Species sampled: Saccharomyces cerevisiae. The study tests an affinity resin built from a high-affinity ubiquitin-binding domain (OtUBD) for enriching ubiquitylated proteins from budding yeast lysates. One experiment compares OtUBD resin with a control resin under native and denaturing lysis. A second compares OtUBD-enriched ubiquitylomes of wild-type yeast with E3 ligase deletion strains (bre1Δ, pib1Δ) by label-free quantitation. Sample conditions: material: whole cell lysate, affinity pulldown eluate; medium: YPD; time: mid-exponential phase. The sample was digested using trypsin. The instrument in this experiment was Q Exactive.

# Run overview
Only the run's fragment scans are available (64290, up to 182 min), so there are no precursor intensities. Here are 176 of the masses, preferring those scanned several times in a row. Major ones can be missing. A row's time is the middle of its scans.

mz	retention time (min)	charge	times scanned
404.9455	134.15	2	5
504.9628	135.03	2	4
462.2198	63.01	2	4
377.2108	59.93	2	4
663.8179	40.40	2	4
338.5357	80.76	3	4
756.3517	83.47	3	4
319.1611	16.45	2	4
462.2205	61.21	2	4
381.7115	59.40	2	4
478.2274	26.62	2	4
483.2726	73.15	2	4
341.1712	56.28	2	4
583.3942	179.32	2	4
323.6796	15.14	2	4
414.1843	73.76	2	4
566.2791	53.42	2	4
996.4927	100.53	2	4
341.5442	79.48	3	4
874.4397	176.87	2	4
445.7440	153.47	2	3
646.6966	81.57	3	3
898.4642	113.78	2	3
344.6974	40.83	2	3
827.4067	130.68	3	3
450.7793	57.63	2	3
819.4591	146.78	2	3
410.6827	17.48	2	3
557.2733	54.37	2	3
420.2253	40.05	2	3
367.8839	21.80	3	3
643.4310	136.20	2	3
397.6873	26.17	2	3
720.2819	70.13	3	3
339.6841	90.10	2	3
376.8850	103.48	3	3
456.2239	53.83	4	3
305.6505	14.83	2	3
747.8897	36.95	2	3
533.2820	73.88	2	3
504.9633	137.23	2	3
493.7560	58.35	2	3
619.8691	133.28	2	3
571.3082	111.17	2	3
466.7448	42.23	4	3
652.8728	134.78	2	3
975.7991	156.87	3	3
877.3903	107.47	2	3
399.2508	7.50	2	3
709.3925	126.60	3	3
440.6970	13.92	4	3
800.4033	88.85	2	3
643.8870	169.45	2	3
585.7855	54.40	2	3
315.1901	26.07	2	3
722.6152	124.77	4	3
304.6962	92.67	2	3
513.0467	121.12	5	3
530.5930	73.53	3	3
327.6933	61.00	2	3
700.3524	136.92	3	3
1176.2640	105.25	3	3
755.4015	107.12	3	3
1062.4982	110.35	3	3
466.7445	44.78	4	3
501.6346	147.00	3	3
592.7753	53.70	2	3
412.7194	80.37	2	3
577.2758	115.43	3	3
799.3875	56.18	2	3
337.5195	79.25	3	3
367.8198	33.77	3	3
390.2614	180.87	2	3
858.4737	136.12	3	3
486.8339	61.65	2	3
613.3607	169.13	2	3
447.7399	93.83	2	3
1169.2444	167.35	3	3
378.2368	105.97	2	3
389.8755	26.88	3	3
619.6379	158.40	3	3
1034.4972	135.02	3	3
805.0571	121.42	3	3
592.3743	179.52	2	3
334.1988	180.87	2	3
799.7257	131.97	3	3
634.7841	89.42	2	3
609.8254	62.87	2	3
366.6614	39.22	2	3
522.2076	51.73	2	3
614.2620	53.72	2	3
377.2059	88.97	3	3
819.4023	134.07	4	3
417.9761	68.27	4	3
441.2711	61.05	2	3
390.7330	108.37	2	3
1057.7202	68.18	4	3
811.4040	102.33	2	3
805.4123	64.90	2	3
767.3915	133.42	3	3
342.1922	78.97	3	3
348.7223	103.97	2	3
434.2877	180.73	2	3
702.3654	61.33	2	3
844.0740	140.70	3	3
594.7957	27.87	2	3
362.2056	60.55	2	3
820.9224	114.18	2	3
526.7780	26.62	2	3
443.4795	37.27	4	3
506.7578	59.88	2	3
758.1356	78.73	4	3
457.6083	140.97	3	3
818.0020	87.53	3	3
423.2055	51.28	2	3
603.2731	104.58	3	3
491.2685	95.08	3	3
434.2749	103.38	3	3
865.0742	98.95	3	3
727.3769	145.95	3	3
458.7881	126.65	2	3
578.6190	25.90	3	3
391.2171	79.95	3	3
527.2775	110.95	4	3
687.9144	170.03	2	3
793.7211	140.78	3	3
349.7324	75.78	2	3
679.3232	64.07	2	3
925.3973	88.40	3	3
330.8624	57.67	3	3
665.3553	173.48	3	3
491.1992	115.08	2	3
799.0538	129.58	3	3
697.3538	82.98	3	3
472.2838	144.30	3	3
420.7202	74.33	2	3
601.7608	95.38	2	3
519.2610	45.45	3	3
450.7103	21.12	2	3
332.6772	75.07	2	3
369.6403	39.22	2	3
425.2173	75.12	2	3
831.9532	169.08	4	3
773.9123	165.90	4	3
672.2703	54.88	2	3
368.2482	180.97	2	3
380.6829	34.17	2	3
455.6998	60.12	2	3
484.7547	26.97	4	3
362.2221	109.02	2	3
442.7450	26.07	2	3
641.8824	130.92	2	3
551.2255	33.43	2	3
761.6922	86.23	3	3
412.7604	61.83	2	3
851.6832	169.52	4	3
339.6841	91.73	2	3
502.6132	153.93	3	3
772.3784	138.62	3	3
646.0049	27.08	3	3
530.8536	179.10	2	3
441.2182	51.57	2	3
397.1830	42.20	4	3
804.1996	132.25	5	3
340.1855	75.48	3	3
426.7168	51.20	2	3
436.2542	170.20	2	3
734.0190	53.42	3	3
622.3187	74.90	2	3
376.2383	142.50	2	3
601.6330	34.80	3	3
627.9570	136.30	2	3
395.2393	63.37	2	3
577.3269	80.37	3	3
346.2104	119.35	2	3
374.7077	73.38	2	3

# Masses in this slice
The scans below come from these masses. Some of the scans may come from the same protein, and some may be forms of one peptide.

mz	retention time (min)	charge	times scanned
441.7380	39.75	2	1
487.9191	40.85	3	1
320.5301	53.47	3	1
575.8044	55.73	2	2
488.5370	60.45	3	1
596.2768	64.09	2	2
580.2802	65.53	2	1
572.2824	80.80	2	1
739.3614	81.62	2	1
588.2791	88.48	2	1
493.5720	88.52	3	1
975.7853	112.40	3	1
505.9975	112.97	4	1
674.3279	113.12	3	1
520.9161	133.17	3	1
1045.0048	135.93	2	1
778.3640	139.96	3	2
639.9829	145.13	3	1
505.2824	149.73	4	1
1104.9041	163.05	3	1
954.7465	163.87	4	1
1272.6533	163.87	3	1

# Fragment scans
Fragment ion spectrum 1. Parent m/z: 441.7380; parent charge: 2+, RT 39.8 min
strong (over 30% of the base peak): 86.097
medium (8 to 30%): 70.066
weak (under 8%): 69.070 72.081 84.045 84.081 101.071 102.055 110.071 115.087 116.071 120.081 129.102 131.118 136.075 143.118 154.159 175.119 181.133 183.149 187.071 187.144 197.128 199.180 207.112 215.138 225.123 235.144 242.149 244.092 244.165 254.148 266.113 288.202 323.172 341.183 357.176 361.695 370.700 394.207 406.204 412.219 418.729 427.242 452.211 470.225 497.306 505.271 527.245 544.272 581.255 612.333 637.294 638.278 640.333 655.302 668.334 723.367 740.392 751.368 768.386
Proposed peptides:
* LTYVGSSR [95%]
Source protein: Histone chaperone ASF1 (ASF1, P32447)
Annotated peaks: 72.081 = imm V, 86.097 = imm L/I, 136.075 = imm Y, 175.119 = y1, 187.144 = a2, 197.128 = b2-18, 215.138 = b2, 406.204 = y4, 505.271 = y5, 668.334 = y6, 751.368 = y7-18

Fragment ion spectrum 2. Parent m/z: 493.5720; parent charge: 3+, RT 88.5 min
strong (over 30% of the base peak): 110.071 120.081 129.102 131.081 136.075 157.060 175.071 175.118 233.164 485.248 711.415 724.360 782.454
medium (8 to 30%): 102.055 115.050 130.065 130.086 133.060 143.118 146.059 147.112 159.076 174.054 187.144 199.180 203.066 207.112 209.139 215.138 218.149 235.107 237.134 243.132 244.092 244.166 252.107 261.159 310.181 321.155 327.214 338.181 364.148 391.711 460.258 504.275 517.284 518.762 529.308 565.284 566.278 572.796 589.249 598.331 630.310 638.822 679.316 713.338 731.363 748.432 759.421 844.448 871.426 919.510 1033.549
Proposed peptides:
* SDN(+0.98)QNHALIFYR [80%]
* SDNQ(+0.98)NHALIFYR [15%]
Source protein: 1,3-beta-glucan synthase component FKS1 (FKS1, P38631) (or a close relative)
Annotated peaks (best match): 110.071 = imm H, 120.081 = imm F, 136.075 = imm Y, 175.071 = a2, 175.118 = y1, 203.066 = b2, 233.164 = int. IF-28, 244.092 = int. N(+0.98)Q, 252.107 = int. NH, 261.159 = int. IF, 321.155 = y2-17, 338.181 = y2, 460.258 = y7^2, 485.248 = y3, 517.284 = y8^2, 572.796 = y9-17^2, 598.331 = y4, 630.310 = y10-17^2, 638.822 = y10^2, 711.415 = y5, 782.454 = y6, 919.510 = y7, 1033.549 = y8

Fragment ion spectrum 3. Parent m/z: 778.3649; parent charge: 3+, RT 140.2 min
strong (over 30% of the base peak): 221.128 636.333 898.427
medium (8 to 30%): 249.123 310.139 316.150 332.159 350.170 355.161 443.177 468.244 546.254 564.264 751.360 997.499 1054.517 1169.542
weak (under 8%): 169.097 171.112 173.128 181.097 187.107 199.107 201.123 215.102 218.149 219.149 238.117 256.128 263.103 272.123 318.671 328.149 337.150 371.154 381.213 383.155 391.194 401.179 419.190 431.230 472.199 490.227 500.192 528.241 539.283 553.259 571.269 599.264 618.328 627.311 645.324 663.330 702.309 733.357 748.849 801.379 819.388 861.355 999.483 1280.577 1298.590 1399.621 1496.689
Proposed peptides: no reliable match

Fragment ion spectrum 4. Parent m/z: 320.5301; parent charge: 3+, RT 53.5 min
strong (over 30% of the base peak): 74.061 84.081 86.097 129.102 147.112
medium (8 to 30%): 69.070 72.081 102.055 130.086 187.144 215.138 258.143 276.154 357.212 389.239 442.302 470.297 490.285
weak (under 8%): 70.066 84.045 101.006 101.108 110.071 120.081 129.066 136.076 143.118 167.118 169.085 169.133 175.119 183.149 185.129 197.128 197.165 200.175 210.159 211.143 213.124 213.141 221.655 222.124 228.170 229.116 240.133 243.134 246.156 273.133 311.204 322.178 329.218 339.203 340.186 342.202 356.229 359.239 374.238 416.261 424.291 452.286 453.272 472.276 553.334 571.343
Proposed peptides:
* KVEITLEK [99%]
Source protein: Protein ERP2 (ERP2, P39704) (or a close relative)
Annotated peaks: 72.081 = imm V, 74.061 = y1^2, 84.045 = imm E-18, 84.081 = imm K-17, 86.097 = imm L/I, 101.108 = a1, 102.055 = imm E, 129.102 = y1-18, 130.086 = y1-17, 147.112 = y1, 187.144 = int. IT-28, 197.128 = int. IT-18, 200.175 = a2, 210.159 = b2-18, 211.143 = b2-17, 215.138 = int. IT, 228.170 = b2, 229.116 = int. VE, 243.134 = int. EI, 258.143 = y2-18, 276.154 = y2, 329.218 = a3, 339.203 = b3-18, 340.186 = b3-17, 342.202 = int. VEI, 357.212 = b3, 389.239 = y3, 442.302 = a4, 452.286 = b4-18, 453.272 = b4-17, 470.297 = b4, 472.276 = y4-18, 490.285 = y4, 553.334 = b5-18, 571.343 = b5

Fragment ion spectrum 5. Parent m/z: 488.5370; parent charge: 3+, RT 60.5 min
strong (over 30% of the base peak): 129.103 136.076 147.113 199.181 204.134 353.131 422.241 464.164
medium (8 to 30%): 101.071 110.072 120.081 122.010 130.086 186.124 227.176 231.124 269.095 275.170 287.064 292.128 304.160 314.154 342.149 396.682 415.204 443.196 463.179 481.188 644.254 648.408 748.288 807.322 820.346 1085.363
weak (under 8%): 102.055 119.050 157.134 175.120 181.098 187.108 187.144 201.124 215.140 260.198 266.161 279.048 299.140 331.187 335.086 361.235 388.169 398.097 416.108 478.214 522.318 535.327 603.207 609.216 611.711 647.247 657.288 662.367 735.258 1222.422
Proposed peptides:
* IKHC(+45.99)EYYQC(+45.99)GK [99%]
Source protein: 1,3-beta-glucan synthase component FKS1 (FKS1, P38631) (or a close relative)
Annotated peaks: 101.071 = imm Q, 102.055 = imm E, 110.072 = imm H, 129.103 = y1-18, 130.086 = y1-17, 136.076 = imm Y, 147.113 = y1, 186.124 = y2-18, 187.108 = y2-17, 204.134 = y2, 266.161 = int. KH, 279.048 = int. C(+45.99)E, 287.064 = int. HC(+45.99), 292.128 = int. YQ, 335.086 = int. QC(+45.99)G, 353.131 = y3, 361.235 = b3-18, 398.097 = int. HC(+45.99)E-18, 416.108 = int. HC(+45.99)E, 463.179 = y4-18, 464.164 = y4-17, 481.188 = y4, 603.207 = y9-17^2, 611.711 = y9^2, 644.254 = y5, 657.288 = b5, 807.322 = y6, 820.346 = b6, 1085.363 = y8, 1222.422 = y9

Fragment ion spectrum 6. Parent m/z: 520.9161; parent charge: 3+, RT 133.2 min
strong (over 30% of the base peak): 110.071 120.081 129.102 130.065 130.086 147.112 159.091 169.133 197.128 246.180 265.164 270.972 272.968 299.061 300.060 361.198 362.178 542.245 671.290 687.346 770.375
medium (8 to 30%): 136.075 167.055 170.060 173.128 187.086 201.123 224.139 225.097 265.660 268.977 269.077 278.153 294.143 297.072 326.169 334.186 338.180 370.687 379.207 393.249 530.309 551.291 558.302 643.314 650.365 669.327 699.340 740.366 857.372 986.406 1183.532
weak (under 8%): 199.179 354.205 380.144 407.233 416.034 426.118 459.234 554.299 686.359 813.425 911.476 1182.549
Proposed peptides:
* QLHPVEWEC(+45.99)FVK [99%]
Source protein: 1,3-beta-glucan synthase component FKS1 (FKS1, P38631)
Annotated peaks: 110.071 = imm H, 120.081 = imm F, 129.102 = y1-18, 130.086 = y1-17, 147.112 = y1, 159.091 = imm W, 197.128 = y3^2, 224.139 = b2-18, 246.180 = y2, 269.077 = int. C(+45.99)F-28, 297.072 = int. C(+45.99)F, 326.169 = int. PVE, 334.186 = int. HPV, 361.198 = b3-18, 362.178 = b3-17, 379.207 = b3, 393.249 = y3, 426.118 = int. EC(+45.99)F, 459.234 = b4-17, 542.245 = y4, 558.302 = b5-17, 671.290 = y5, 686.359 = b6-18, 687.346 = b6-17, 857.372 = y6, 986.406 = y7

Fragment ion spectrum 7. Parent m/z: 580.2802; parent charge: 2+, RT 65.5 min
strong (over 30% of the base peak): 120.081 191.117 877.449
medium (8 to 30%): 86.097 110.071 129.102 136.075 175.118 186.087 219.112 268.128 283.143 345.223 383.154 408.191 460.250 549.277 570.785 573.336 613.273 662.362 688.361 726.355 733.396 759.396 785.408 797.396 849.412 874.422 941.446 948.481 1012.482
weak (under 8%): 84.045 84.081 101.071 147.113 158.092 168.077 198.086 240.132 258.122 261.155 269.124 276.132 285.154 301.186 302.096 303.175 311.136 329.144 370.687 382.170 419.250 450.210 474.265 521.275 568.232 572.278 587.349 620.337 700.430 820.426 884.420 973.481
Proposed peptides:
* FAGSAIYM(+15.99)GAR [90%]
* FAGSAIYMGSR [10%]
Source protein: 1,3-beta-glucan synthase component FKS1 (FKS1, P38631)
Annotated peaks (best match): 86.097 = imm L/I, 120.081 = imm F, 136.075 = imm Y, 158.092 = y1-17, 175.118 = y1, 191.117 = a2, 219.112 = b2, 258.122 = b3-18, 276.132 = b3, 303.175 = y3, 450.210 = y4, 549.277 = y5-64, 613.273 = y5, 662.362 = y6-64, 726.355 = y6, 733.396 = y7-64, 797.396 = y7, 820.426 = y8-64, 877.449 = y9-64, 884.420 = y8, 941.446 = y9, 948.481 = y10-64, 1012.482 = y10

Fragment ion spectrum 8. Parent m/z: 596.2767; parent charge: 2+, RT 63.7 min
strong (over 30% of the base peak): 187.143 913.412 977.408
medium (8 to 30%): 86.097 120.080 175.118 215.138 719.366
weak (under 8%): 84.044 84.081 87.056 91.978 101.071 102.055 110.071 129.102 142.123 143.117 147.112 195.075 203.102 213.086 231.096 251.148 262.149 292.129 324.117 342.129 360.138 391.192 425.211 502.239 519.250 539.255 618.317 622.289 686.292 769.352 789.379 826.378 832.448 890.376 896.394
Proposed peptides:
* TISGFM(+15.99)NYSR [99%]
Source protein: 1,3-beta-glucan synthase component FKS1 (FKS1, P38631) (or a close relative)
Annotated peaks: 86.097 = imm L/I, 87.056 = imm N, 120.080 = imm F, 175.118 = y1, 187.143 = a2, 215.138 = b2, 262.149 = y2, 292.129 = int. SGF, 425.211 = y3, 539.255 = y4, 622.289 = y5-64, 686.292 = y5, 769.352 = y6-64, 826.378 = y7-64, 890.376 = y7, 913.412 = y8-64, 977.408 = y8

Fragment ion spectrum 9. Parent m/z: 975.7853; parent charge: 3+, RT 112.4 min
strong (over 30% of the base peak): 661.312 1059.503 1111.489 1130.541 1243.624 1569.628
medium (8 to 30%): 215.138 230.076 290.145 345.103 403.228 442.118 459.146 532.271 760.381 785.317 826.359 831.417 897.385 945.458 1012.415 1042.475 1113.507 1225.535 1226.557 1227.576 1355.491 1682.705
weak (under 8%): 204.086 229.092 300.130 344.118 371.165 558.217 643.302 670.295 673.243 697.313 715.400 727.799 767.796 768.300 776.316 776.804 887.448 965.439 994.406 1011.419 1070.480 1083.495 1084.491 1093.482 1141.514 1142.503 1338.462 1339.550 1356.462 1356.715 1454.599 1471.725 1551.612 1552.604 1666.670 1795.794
Proposed peptides:
* TLTDEHEADVNNDDIIANNAVEEIDR [99%]
Source protein: Protein ERP2 (ERP2, P39704)
Annotated peaks: 215.138 = b2, 229.092 = int. NN, 230.076 = int. ND, 290.145 = y2, 300.130 = int. ANN, 344.118 = int. NND, 345.103 = int. NDD, 371.165 = int. ANNA, 403.228 = y3, 459.146 = int. NNDD, 532.271 = y4, 643.302 = y5-18, 661.312 = y5, 670.295 = b12^2, 697.313 = b6, 727.799 = b13^2, 760.381 = y6, 776.316 = b14-18^2, 776.804 = b14-17^2, 785.317 = b14^2, 826.359 = b7, 831.417 = y7, 897.385 = b8, 945.458 = y8, 994.406 = b9-18, 1012.415 = b9, 1042.475 = y9-17, 1059.503 = y9, 1083.495 = a10, 1084.491 = a10 isotope, 1093.482 = b10-18, 1111.489 = b10, 1113.507 = y10-17, 1130.541 = y10, 1225.535 = b11, 1243.624 = y11, 1356.715 = y12, 1454.599 = b13, 1471.725 = y13, 1551.612 = b14-18, 1552.604 = b14-17, 1569.628 = b14, 1682.705 = b15, 1795.794 = b16

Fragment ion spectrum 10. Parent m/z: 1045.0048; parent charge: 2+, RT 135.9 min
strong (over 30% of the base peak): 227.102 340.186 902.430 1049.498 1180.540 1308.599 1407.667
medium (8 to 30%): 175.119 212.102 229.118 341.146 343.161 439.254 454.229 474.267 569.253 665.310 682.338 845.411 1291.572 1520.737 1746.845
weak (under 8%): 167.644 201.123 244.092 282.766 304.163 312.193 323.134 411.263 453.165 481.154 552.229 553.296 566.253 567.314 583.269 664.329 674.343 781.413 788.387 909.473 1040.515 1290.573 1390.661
Proposed peptides:
* VENPEIVQMFGGNAEGLER [99%]
Source protein: 1,3-beta-glucan synthase component FKS1 (FKS1, P38631)
Annotated peaks: 175.119 = y1, 201.123 = a2, 212.102 = int. NP, 227.102 = int. PE, 229.118 = b2, 244.092 = int. EN, 304.163 = y2, 323.134 = int. ENP-18, 340.186 = int. PEI, 341.146 = int. ENP, 343.161 = b3, 439.254 = int. PEIV, 454.229 = int. NPEI, 474.267 = y4, 552.229 = b5-17, 567.314 = int. PEIVQ, 569.253 = b5, 664.329 = b6-18, 665.310 = b6-17, 674.343 = y6, 682.338 = b6, 781.413 = b7, 788.387 = y7, 845.411 = y8, 902.430 = y9, 909.473 = b8, 1040.515 = b9, 1049.498 = y10, 1180.540 = y11, 1290.573 = y12-18, 1291.572 = y12-17, 1308.599 = y12, 1407.667 = y13, 1520.737 = y14, 1746.845 = y16

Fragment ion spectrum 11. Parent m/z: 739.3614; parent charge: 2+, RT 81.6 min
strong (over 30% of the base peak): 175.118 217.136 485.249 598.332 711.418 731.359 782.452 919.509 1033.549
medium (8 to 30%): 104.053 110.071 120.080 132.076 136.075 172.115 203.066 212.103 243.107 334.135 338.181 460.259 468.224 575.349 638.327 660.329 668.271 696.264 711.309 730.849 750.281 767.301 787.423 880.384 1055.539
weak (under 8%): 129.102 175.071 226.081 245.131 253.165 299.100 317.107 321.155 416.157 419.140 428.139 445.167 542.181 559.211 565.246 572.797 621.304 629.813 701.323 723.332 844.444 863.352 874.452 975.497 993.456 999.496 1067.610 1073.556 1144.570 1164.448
Proposed peptides:
* SDNQNHALIFYR [99%]
Source protein: 1,3-beta-glucan synthase component FKS1 (FKS1, P38631) (or a close relative)
Annotated peaks: 110.071 = imm H, 120.080 = imm F, 136.075 = imm Y, 175.071 = a2, 175.118 = y1, 203.066 = b2, 243.107 = int. NQ, 299.100 = b3-18, 317.107 = b3, 321.155 = y2-17, 338.181 = y2, 428.139 = b4-17, 445.167 = b4, 460.259 = y7^2, 468.224 = y3-17, 485.249 = y3, 542.181 = b5-17, 559.211 = b5, 572.797 = y9-17^2, 598.332 = y4, 629.813 = y10-17^2, 638.327 = y10^2, 668.271 = a6, 696.264 = b6, 711.418 = y5, 730.849 = precursor-17^2, 750.281 = b7-17, 767.301 = b7, 782.452 = y6, 863.352 = b8-17, 880.384 = b8, 919.509 = y7, 993.456 = b9, 1033.549 = y8, 1144.570 = y9-17

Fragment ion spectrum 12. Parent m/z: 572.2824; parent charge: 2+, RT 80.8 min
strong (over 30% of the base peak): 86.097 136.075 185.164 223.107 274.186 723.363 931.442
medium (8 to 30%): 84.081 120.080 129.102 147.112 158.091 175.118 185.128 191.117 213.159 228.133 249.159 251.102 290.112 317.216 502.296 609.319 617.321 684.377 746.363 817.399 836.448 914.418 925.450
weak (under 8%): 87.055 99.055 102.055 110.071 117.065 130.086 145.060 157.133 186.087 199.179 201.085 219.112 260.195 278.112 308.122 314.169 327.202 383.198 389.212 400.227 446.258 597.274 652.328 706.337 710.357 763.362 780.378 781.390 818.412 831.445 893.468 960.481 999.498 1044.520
Proposed peptides:
* GSYINYEGLK [90%]
* FAGSAIYMGAR [5%]
Annotated peaks (best match): 84.081 = imm K-17, 86.097 = imm L/I, 87.055 = imm N, 102.055 = imm E, 117.065 = a2, 129.102 = y1-18, 130.086 = y1-17, 136.075 = imm Y, 145.060 = b2, 147.112 = y1, 260.195 = y2, 290.112 = b3-18, 308.122 = b3, 317.216 = y3, 446.258 = y4, 609.319 = y5, 706.337 = y6-17, 723.363 = y6, 836.448 = y7

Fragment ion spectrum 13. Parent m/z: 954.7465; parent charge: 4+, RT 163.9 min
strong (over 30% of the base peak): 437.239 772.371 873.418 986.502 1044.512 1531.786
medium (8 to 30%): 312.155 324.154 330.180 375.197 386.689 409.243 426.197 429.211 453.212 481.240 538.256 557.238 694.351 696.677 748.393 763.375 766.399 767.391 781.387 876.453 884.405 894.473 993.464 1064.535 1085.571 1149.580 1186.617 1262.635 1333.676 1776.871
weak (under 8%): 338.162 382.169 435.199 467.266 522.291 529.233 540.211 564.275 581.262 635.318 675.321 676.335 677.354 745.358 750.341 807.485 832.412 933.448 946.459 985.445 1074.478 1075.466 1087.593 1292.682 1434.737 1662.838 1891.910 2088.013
Proposed peptides:
* ISFFAQSLSTPIPEPLPVDNMPTFTVLTPHYAER [90%]
Source protein: 1,3-beta-glucan synthase component FKS1 (FKS1, P38631) (or a close relative)
Annotated peaks: 312.155 = int. PVD, 324.154 = int. PEP, 330.180 = b3-18, 338.162 = y5^2, 375.197 = y3, 386.689 = y6^2, 409.243 = int. TPIP, 426.197 = int. PVDN, 437.239 = int. PIPE, 453.212 = int. SFFA, 522.291 = int. PLPVD, 538.256 = y4, 557.238 = int. PVDNM, 675.321 = y5, 694.351 = b6, 696.677 = y18^3, 763.375 = b7-18, 766.399 = y13^2, 772.371 = y6, 781.387 = b7, 873.418 = y7, 876.453 = b8-18, 894.473 = b8, 946.459 = y16^2, 986.502 = y8, 1044.512 = y18^2, 1064.535 = b10-18, 1085.571 = y9, 1149.580 = y20^2, 1186.617 = y10, 1262.635 = y22^2, 1292.682 = b12, 1333.676 = y11, 1434.737 = y12, 1531.786 = y13, 1662.838 = y14, 1776.871 = y15, 1891.910 = y16, 2088.013 = y18

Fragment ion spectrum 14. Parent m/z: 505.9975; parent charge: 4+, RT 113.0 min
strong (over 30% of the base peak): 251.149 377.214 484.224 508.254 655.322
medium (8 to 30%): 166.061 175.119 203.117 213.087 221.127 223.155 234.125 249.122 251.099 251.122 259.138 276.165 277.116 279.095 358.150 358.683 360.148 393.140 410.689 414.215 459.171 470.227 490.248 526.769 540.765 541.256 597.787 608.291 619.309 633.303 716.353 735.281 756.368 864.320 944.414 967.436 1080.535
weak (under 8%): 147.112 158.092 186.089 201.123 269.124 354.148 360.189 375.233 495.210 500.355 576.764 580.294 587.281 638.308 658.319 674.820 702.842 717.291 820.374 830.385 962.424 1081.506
Proposed peptides:
* LHYGHPDFINATFMTTR [99%]
Source protein: 1,3-beta-glucan synthase component FKS1 (FKS1, P38631) (or a close relative)
Annotated peaks: 158.092 = y1-17, 175.119 = y1, 213.087 = int. PD, 221.127 = int. TF-28, 223.155 = a2, 249.122 = int. TF, 251.149 = b2, 259.138 = y2-17, 276.165 = y2, 358.150 = int. HYG, 360.189 = y3-17, 377.214 = y3, 410.689 = b7^2, 414.215 = b3, 484.224 = b8^2, 490.248 = y4-18, 495.210 = int. HYGH, 508.254 = y4, 540.765 = b9^2, 580.294 = a5, 587.281 = int. PDFIN, 597.787 = b10^2, 608.291 = b5, 633.303 = b11^2, 655.322 = y5, 658.319 = int. PDFINA, 674.820 = b12-18^2, 756.368 = y6, 820.374 = b7, 967.436 = b8, 1080.535 = b9

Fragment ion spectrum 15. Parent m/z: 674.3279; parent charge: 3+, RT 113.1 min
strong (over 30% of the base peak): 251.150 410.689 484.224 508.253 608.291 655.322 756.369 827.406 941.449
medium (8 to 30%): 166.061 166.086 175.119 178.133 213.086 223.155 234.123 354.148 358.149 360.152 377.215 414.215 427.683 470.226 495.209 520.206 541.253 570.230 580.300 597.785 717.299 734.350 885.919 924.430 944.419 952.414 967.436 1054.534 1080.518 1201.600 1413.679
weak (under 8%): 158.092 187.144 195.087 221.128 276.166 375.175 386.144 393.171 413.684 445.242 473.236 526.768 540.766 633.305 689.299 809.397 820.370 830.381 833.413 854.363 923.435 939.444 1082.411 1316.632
The same neutral mass as scan 14, in a different charge state and at about the same time. The peaks in common include scan 14's b10^2, b11^2, y1, y2, y3, y4, y5 and y6.
Proposed peptides:
* LHYGHPDFINATFMTTR [99%]
Source protein: 1,3-beta-glucan synthase component FKS1 (FKS1, P38631) (or a close relative)
Annotated peaks: 158.092 = y1-17, 175.119 = y1, 195.087 = int. GH, 213.086 = int. PD, 223.155 = a2, 251.150 = b2, 276.166 = y2, 358.149 = int. HYG, 360.152 = int. PDF, 377.215 = y3, 410.689 = b7^2, 414.215 = b3, 473.236 = int. PDFI, 484.224 = b8^2, 495.209 = int. HYGH, 508.253 = y4, 540.766 = b9^2, 580.300 = a5, 597.785 = b10^2, 608.291 = b5, 633.305 = b11^2, 655.322 = y5, 756.369 = y6, 809.397 = y7-18, 820.370 = b7, 827.406 = y7, 885.919 = y15^2, 923.435 = y8-18, 924.430 = y8-17, 939.444 = a8, 941.449 = y8, 967.436 = b8, 1054.534 = y9, 1080.518 = b9, 1201.600 = y10, 1316.632 = y11, 1413.679 = y12

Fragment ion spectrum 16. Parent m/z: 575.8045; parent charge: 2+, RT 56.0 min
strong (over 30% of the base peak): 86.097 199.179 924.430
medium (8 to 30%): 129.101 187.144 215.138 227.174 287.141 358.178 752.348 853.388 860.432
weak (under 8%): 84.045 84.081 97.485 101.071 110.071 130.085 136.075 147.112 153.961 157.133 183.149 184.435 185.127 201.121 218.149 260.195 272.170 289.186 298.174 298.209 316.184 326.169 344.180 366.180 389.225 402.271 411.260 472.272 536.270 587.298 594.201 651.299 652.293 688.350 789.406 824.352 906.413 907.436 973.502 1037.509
Proposed peptides:
* ILATTDM(+15.99)EIK [99%]
Source protein: 1,3-beta-glucan synthase component FKS1 (FKS1, P38631) (or a close relative)
Annotated peaks: 84.045 = imm E-18, 84.081 = imm K-17, 86.097 = imm L/I, 129.101 = y1-18, 130.085 = y1-17, 147.112 = y1, 157.133 = int. LA-28, 185.127 = int. LA, 199.179 = a2, 227.174 = b2, 260.195 = y2, 298.209 = b3, 472.272 = y4-64, 536.270 = y4, 587.298 = y5-64, 651.299 = y5, 688.350 = y6-64, 752.348 = y6, 853.388 = y7, 860.432 = y8-64, 906.413 = y8-18, 924.430 = y8, 1037.509 = y9

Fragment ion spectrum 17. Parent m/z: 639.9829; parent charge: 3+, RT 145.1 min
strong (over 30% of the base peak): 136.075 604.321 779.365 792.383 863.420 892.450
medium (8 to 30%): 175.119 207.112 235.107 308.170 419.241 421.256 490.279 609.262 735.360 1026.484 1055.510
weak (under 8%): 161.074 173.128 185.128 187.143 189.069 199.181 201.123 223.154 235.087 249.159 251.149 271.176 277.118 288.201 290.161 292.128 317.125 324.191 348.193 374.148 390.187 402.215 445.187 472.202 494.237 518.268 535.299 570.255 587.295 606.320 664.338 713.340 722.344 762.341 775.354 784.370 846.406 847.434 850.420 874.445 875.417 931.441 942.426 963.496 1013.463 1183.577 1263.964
Proposed peptides:
* GLHLNEDIYAGMNAMLR [99%]
Source protein: 1,3-beta-glucan synthase component FKS1 (FKS1, P38631)
Annotated peaks: 136.075 = imm Y, 161.074 = int. GM-28, 175.119 = y1, 189.069 = int. GM, 207.112 = int. YA-28, 223.154 = int. LH-28, 235.107 = int. YA, 251.149 = int. LH, 271.176 = y2-17, 288.201 = y2, 290.161 = b3-18, 292.128 = int. YAG, 308.170 = b3, 317.125 = int. MNA, 348.193 = int. IYA, 374.148 = int. AGMN, 390.187 = b7^2, 402.215 = y3-17, 419.241 = y3, 421.256 = b4, 472.202 = int. LNED, 490.279 = y4, 494.237 = int. HLNE, 518.268 = b5-17, 535.299 = b5, 587.295 = y5-17, 604.321 = y5, 664.338 = b6, 735.360 = y6, 762.341 = b7-17, 775.354 = y7-17, 779.365 = b7, 792.383 = y7, 863.420 = y8, 874.445 = b8-18, 875.417 = b8-17, 892.450 = b8, 1026.484 = y9, 1055.510 = b9, 1183.577 = b11

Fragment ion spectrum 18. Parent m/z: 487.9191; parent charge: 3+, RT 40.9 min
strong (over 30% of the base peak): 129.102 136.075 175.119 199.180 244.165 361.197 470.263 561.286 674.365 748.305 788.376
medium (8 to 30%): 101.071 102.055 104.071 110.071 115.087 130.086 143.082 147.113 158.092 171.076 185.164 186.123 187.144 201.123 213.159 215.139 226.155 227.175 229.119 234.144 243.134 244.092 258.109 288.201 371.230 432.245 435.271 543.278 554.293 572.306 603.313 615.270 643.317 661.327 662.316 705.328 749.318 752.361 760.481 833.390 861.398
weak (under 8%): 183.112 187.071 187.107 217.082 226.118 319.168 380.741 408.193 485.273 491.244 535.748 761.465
Proposed peptides:
* KIEGGSTDIESTPK [99%]
Source protein: Histone chaperone ASF1 (ASF1, P32447)
Annotated peaks: 102.055 = imm E, 129.102 = y1-18, 130.086 = y1-17, 147.113 = y1, 226.155 = y2-18, 244.092 = int. EGG, 244.165 = y2, 371.230 = b3, 432.245 = y4, 485.273 = b5, 543.278 = y5-18, 554.293 = b6-18, 561.286 = y5, 572.306 = b6, 674.365 = y6, 788.376 = b8

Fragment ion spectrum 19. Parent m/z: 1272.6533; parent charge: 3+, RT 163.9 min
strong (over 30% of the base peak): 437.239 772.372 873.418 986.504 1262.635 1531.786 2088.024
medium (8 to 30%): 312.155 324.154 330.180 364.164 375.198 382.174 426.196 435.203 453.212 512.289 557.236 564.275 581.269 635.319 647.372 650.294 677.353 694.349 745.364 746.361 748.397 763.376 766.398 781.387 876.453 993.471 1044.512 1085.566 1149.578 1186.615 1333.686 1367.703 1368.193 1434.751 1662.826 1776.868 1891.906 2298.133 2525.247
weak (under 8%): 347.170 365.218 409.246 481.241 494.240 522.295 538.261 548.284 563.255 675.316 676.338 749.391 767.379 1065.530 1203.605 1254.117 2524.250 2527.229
Same neutral mass as scan 13, in a different charge state and at about the same time. Recurring here: scan 13's y13^2, y14, y15, y16, y18, y18^2, y20^2 and y22^2.
Proposed peptides:
* ISFFAQSLSTPIPEPLPVDNMPTFTVLTPHYAER [99%]
Source protein: 1,3-beta-glucan synthase component FKS1 (FKS1, P38631) (or a close relative)
Annotated peaks: 312.155 = int. PVD, 324.154 = int. PEP, 330.180 = b3-18, 347.170 = int. FAQ, 364.164 = int. SFF-18, 375.198 = y3, 382.174 = int. SFF, 409.246 = int. TPIP, 426.196 = int. PVDN, 437.239 = int. PIPE, 453.212 = int. SFFA, 494.240 = int. FFAQ, 538.261 = y4, 548.284 = b5-18, 557.236 = int. PVDNM, 647.372 = int. PIPEPL, 675.316 = y5, 676.338 = b6-18, 694.349 = b6, 763.376 = b7-18, 766.398 = y13^2, 772.372 = y6, 781.387 = b7, 873.418 = y7, 876.453 = b8-18, 986.504 = y8, 1044.512 = y18^2, 1065.530 = b10-17, 1085.566 = y9, 1149.578 = y20^2, 1186.615 = y10, 1254.117 = y22-17^2, 1262.635 = y22^2, 1333.686 = y11, 1367.703 = y24^2, 1531.786 = y13, 1662.826 = y14, 1776.868 = y15, 1891.906 = y16, 2088.024 = y18, 2298.133 = y20, 2524.250 = y22, 2525.247 = y22 isotope

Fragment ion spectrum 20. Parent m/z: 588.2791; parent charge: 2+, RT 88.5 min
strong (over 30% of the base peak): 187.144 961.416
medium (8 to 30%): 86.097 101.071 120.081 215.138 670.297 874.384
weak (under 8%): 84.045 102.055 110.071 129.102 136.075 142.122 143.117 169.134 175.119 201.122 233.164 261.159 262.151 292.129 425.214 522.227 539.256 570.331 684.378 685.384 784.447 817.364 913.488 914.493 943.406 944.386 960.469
Against scan 8, this peptide measures about 16.00 Da lighter. Shared peaks include that scan's b2, y1, y2, y3 and y4. Moved by the same mass: scan 8's y5 to 670.297, y7 to 874.384, y8 to 961.416.
Proposed peptides:
* TISGFMNYSR [99%]
Source protein: 1,3-beta-glucan synthase component FKS1 (FKS1, P38631) (or a close relative)
Annotated peaks: 86.097 = imm L/I, 120.081 = imm F, 136.075 = imm Y, 175.119 = y1, 187.144 = a2, 201.122 = int. IS, 215.138 = b2, 262.151 = y2, 292.129 = int. SGF, 425.214 = y3, 522.227 = y4-17, 539.256 = y4, 670.297 = y5, 817.364 = y6, 874.384 = y7, 943.406 = y8-18, 944.386 = y8-17, 961.416 = y8

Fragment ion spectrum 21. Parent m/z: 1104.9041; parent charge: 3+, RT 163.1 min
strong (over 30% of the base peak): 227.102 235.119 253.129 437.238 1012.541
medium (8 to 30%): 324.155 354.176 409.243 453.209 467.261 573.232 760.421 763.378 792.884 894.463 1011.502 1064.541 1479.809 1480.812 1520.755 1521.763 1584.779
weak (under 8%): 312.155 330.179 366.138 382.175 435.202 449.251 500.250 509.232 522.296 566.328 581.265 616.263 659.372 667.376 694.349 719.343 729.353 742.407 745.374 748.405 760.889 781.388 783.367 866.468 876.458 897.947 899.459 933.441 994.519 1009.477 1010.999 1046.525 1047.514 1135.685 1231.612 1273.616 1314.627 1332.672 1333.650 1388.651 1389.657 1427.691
Relative to scan 19, the neutral mass is about 503.25 Da lighter. Shared peaks include that scan's b6 and b7. Shifted by that mass, divided by the ion's charge: that scan's y15 to 1273.616 (y11 here), y16 to 1388.651 (y12 here), y18 to 1584.779 (y14 here), y18^2 to 792.884 (y14^2 here), y20^2 to 897.947 (y16^2 here).
Proposed peptides:
* ISFFAQSLSTPIPEPLPVDNM(+15.99)PTFTVLTPH [90%]
Source protein: 1,3-beta-glucan synthase component FKS1 (FKS1, P38631) (or a close relative)
Annotated peaks: 227.102 = int. PE, 235.119 = y2-18, 253.129 = y2, 312.155 = int. PVD, 324.155 = int. PEP, 330.179 = b3-18, 354.176 = y3, 382.175 = int. SFF, 409.243 = int. TPIP, 437.238 = int. PIPE, 449.251 = y4-18, 453.209 = int. SFFA, 467.261 = y4, 566.328 = y5, 573.232 = int. PVDNM(+15.99), 659.372 = int. PTFTVL, 667.376 = y6, 694.349 = b6, 760.889 = y14-64^2, 763.378 = b7-18, 781.388 = b7, 792.884 = y14^2, 866.468 = a8, 876.458 = b8-18, 894.463 = b8, 897.947 = y16^2, 994.519 = y9-18, 1010.999 = y18^2, 1012.541 = y9, 1064.541 = b10-18, 1273.616 = y11, 1388.651 = y12, 1389.657 = y12 isotope, 1584.779 = y14

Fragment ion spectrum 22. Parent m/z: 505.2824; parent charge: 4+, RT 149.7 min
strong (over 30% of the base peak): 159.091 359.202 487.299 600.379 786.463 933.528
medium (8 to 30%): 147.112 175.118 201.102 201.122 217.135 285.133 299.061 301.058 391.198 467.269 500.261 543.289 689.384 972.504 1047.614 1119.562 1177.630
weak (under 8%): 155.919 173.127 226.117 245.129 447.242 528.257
Proposed peptides:
* IDKFHSIMLFWLKPSR [99%]
Source protein: 1,3-beta-glucan synthase component FKS1 (FKS1, P38631) (or a close relative)
Annotated peaks: 159.091 = imm W, 175.118 = y1, 201.122 = a2, 245.129 = y2-17, 285.133 = int. FH, 359.202 = y3, 391.198 = int. DKF, 467.269 = y7^2, 487.299 = y4, 500.261 = int. KFHS, 528.257 = int. DKFH, 543.289 = b9^2, 600.379 = y5, 689.384 = y11^2, 786.463 = y6, 933.528 = y7, 972.504 = b8

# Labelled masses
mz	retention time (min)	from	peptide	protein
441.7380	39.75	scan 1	LTYVGSSR	ASF1
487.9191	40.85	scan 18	KIEGGSTDIESTPK	ASF1
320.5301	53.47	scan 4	KVEITLEK	ERP2 (or a close relative)
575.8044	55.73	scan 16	ILATTDM(+15.99)EIK	FKS1 (or a close relative)
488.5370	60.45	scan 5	IKHC(+45.99)EYYQC(+45.99)GK	FKS1 (or a close relative)
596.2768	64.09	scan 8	TISGFM(+15.99)NYSR	FKS1 (or a close relative)
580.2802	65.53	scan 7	FAGSAIYM(+15.99)GAR	FKS1
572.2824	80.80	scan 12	GSYINYEGLK	-
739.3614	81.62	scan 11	SDNQNHALIFYR	FKS1 (or a close relative)
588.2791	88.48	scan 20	TISGFMNYSR	FKS1 (or a close relative)
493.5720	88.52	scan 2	SDN(+0.98)QNHALIFYR (site uncertain)	FKS1 (or a close relative)
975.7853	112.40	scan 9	TLTDEHEADVNNDDIIANNAVEEIDR	ERP2
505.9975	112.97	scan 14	LHYGHPDFINATFMTTR	FKS1 (or a close relative)
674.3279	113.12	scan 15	LHYGHPDFINATFMTTR	FKS1 (or a close relative)
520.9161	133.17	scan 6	QLHPVEWEC(+45.99)FVK	FKS1
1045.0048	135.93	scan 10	VENPEIVQMFGGNAEGLER	FKS1
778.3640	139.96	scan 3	not assigned	-
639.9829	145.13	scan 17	GLHLNEDIYAGMNAMLR	FKS1
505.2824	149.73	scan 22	IDKFHSIMLFWLKPSR	FKS1 (or a close relative)
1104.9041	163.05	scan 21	ISFFAQSLSTPIPEPLPVDNM(+15.99)PTFTVLTPH	FKS1 (or a close relative)
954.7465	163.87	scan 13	ISFFAQSLSTPIPEPLPVDNMPTFTVLTPHYAER	FKS1 (or a close relative)
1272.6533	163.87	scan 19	ISFFAQSLSTPIPEPLPVDNMPTFTVLTPHYAER	FKS1 (or a close relative)

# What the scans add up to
- Scans 1 and 18: 2 peptides of Histone chaperone ASF1 (ASF1, P32447). These scans cover residues 42-49 and 259-272 of its 279 residues.
- Scans 2, 5, 6, 7, 8, 10, 11, 13, 14, 15, 16, 17, 19, 20, 21 and 22: 12 peptides of 1,3-beta-glucan synthase component FKS1 (FKS1, P38631). These scans cover residues 734-743, 819-852, 878-889, 953-962, 970-988, 1083-1094, 1191-1207, 1216-1232, 1236-1246, 1445-1455 and 1763-1778 of its 1876 residues. 8 of the peptides could also come from a close relative.
- Scans 4 and 9: 2 peptides of Protein ERP2 (ERP2, P39704). These scans cover residues 116-123 and 126-151 of its 215 residues. 1 of the peptides could also come from a close relative.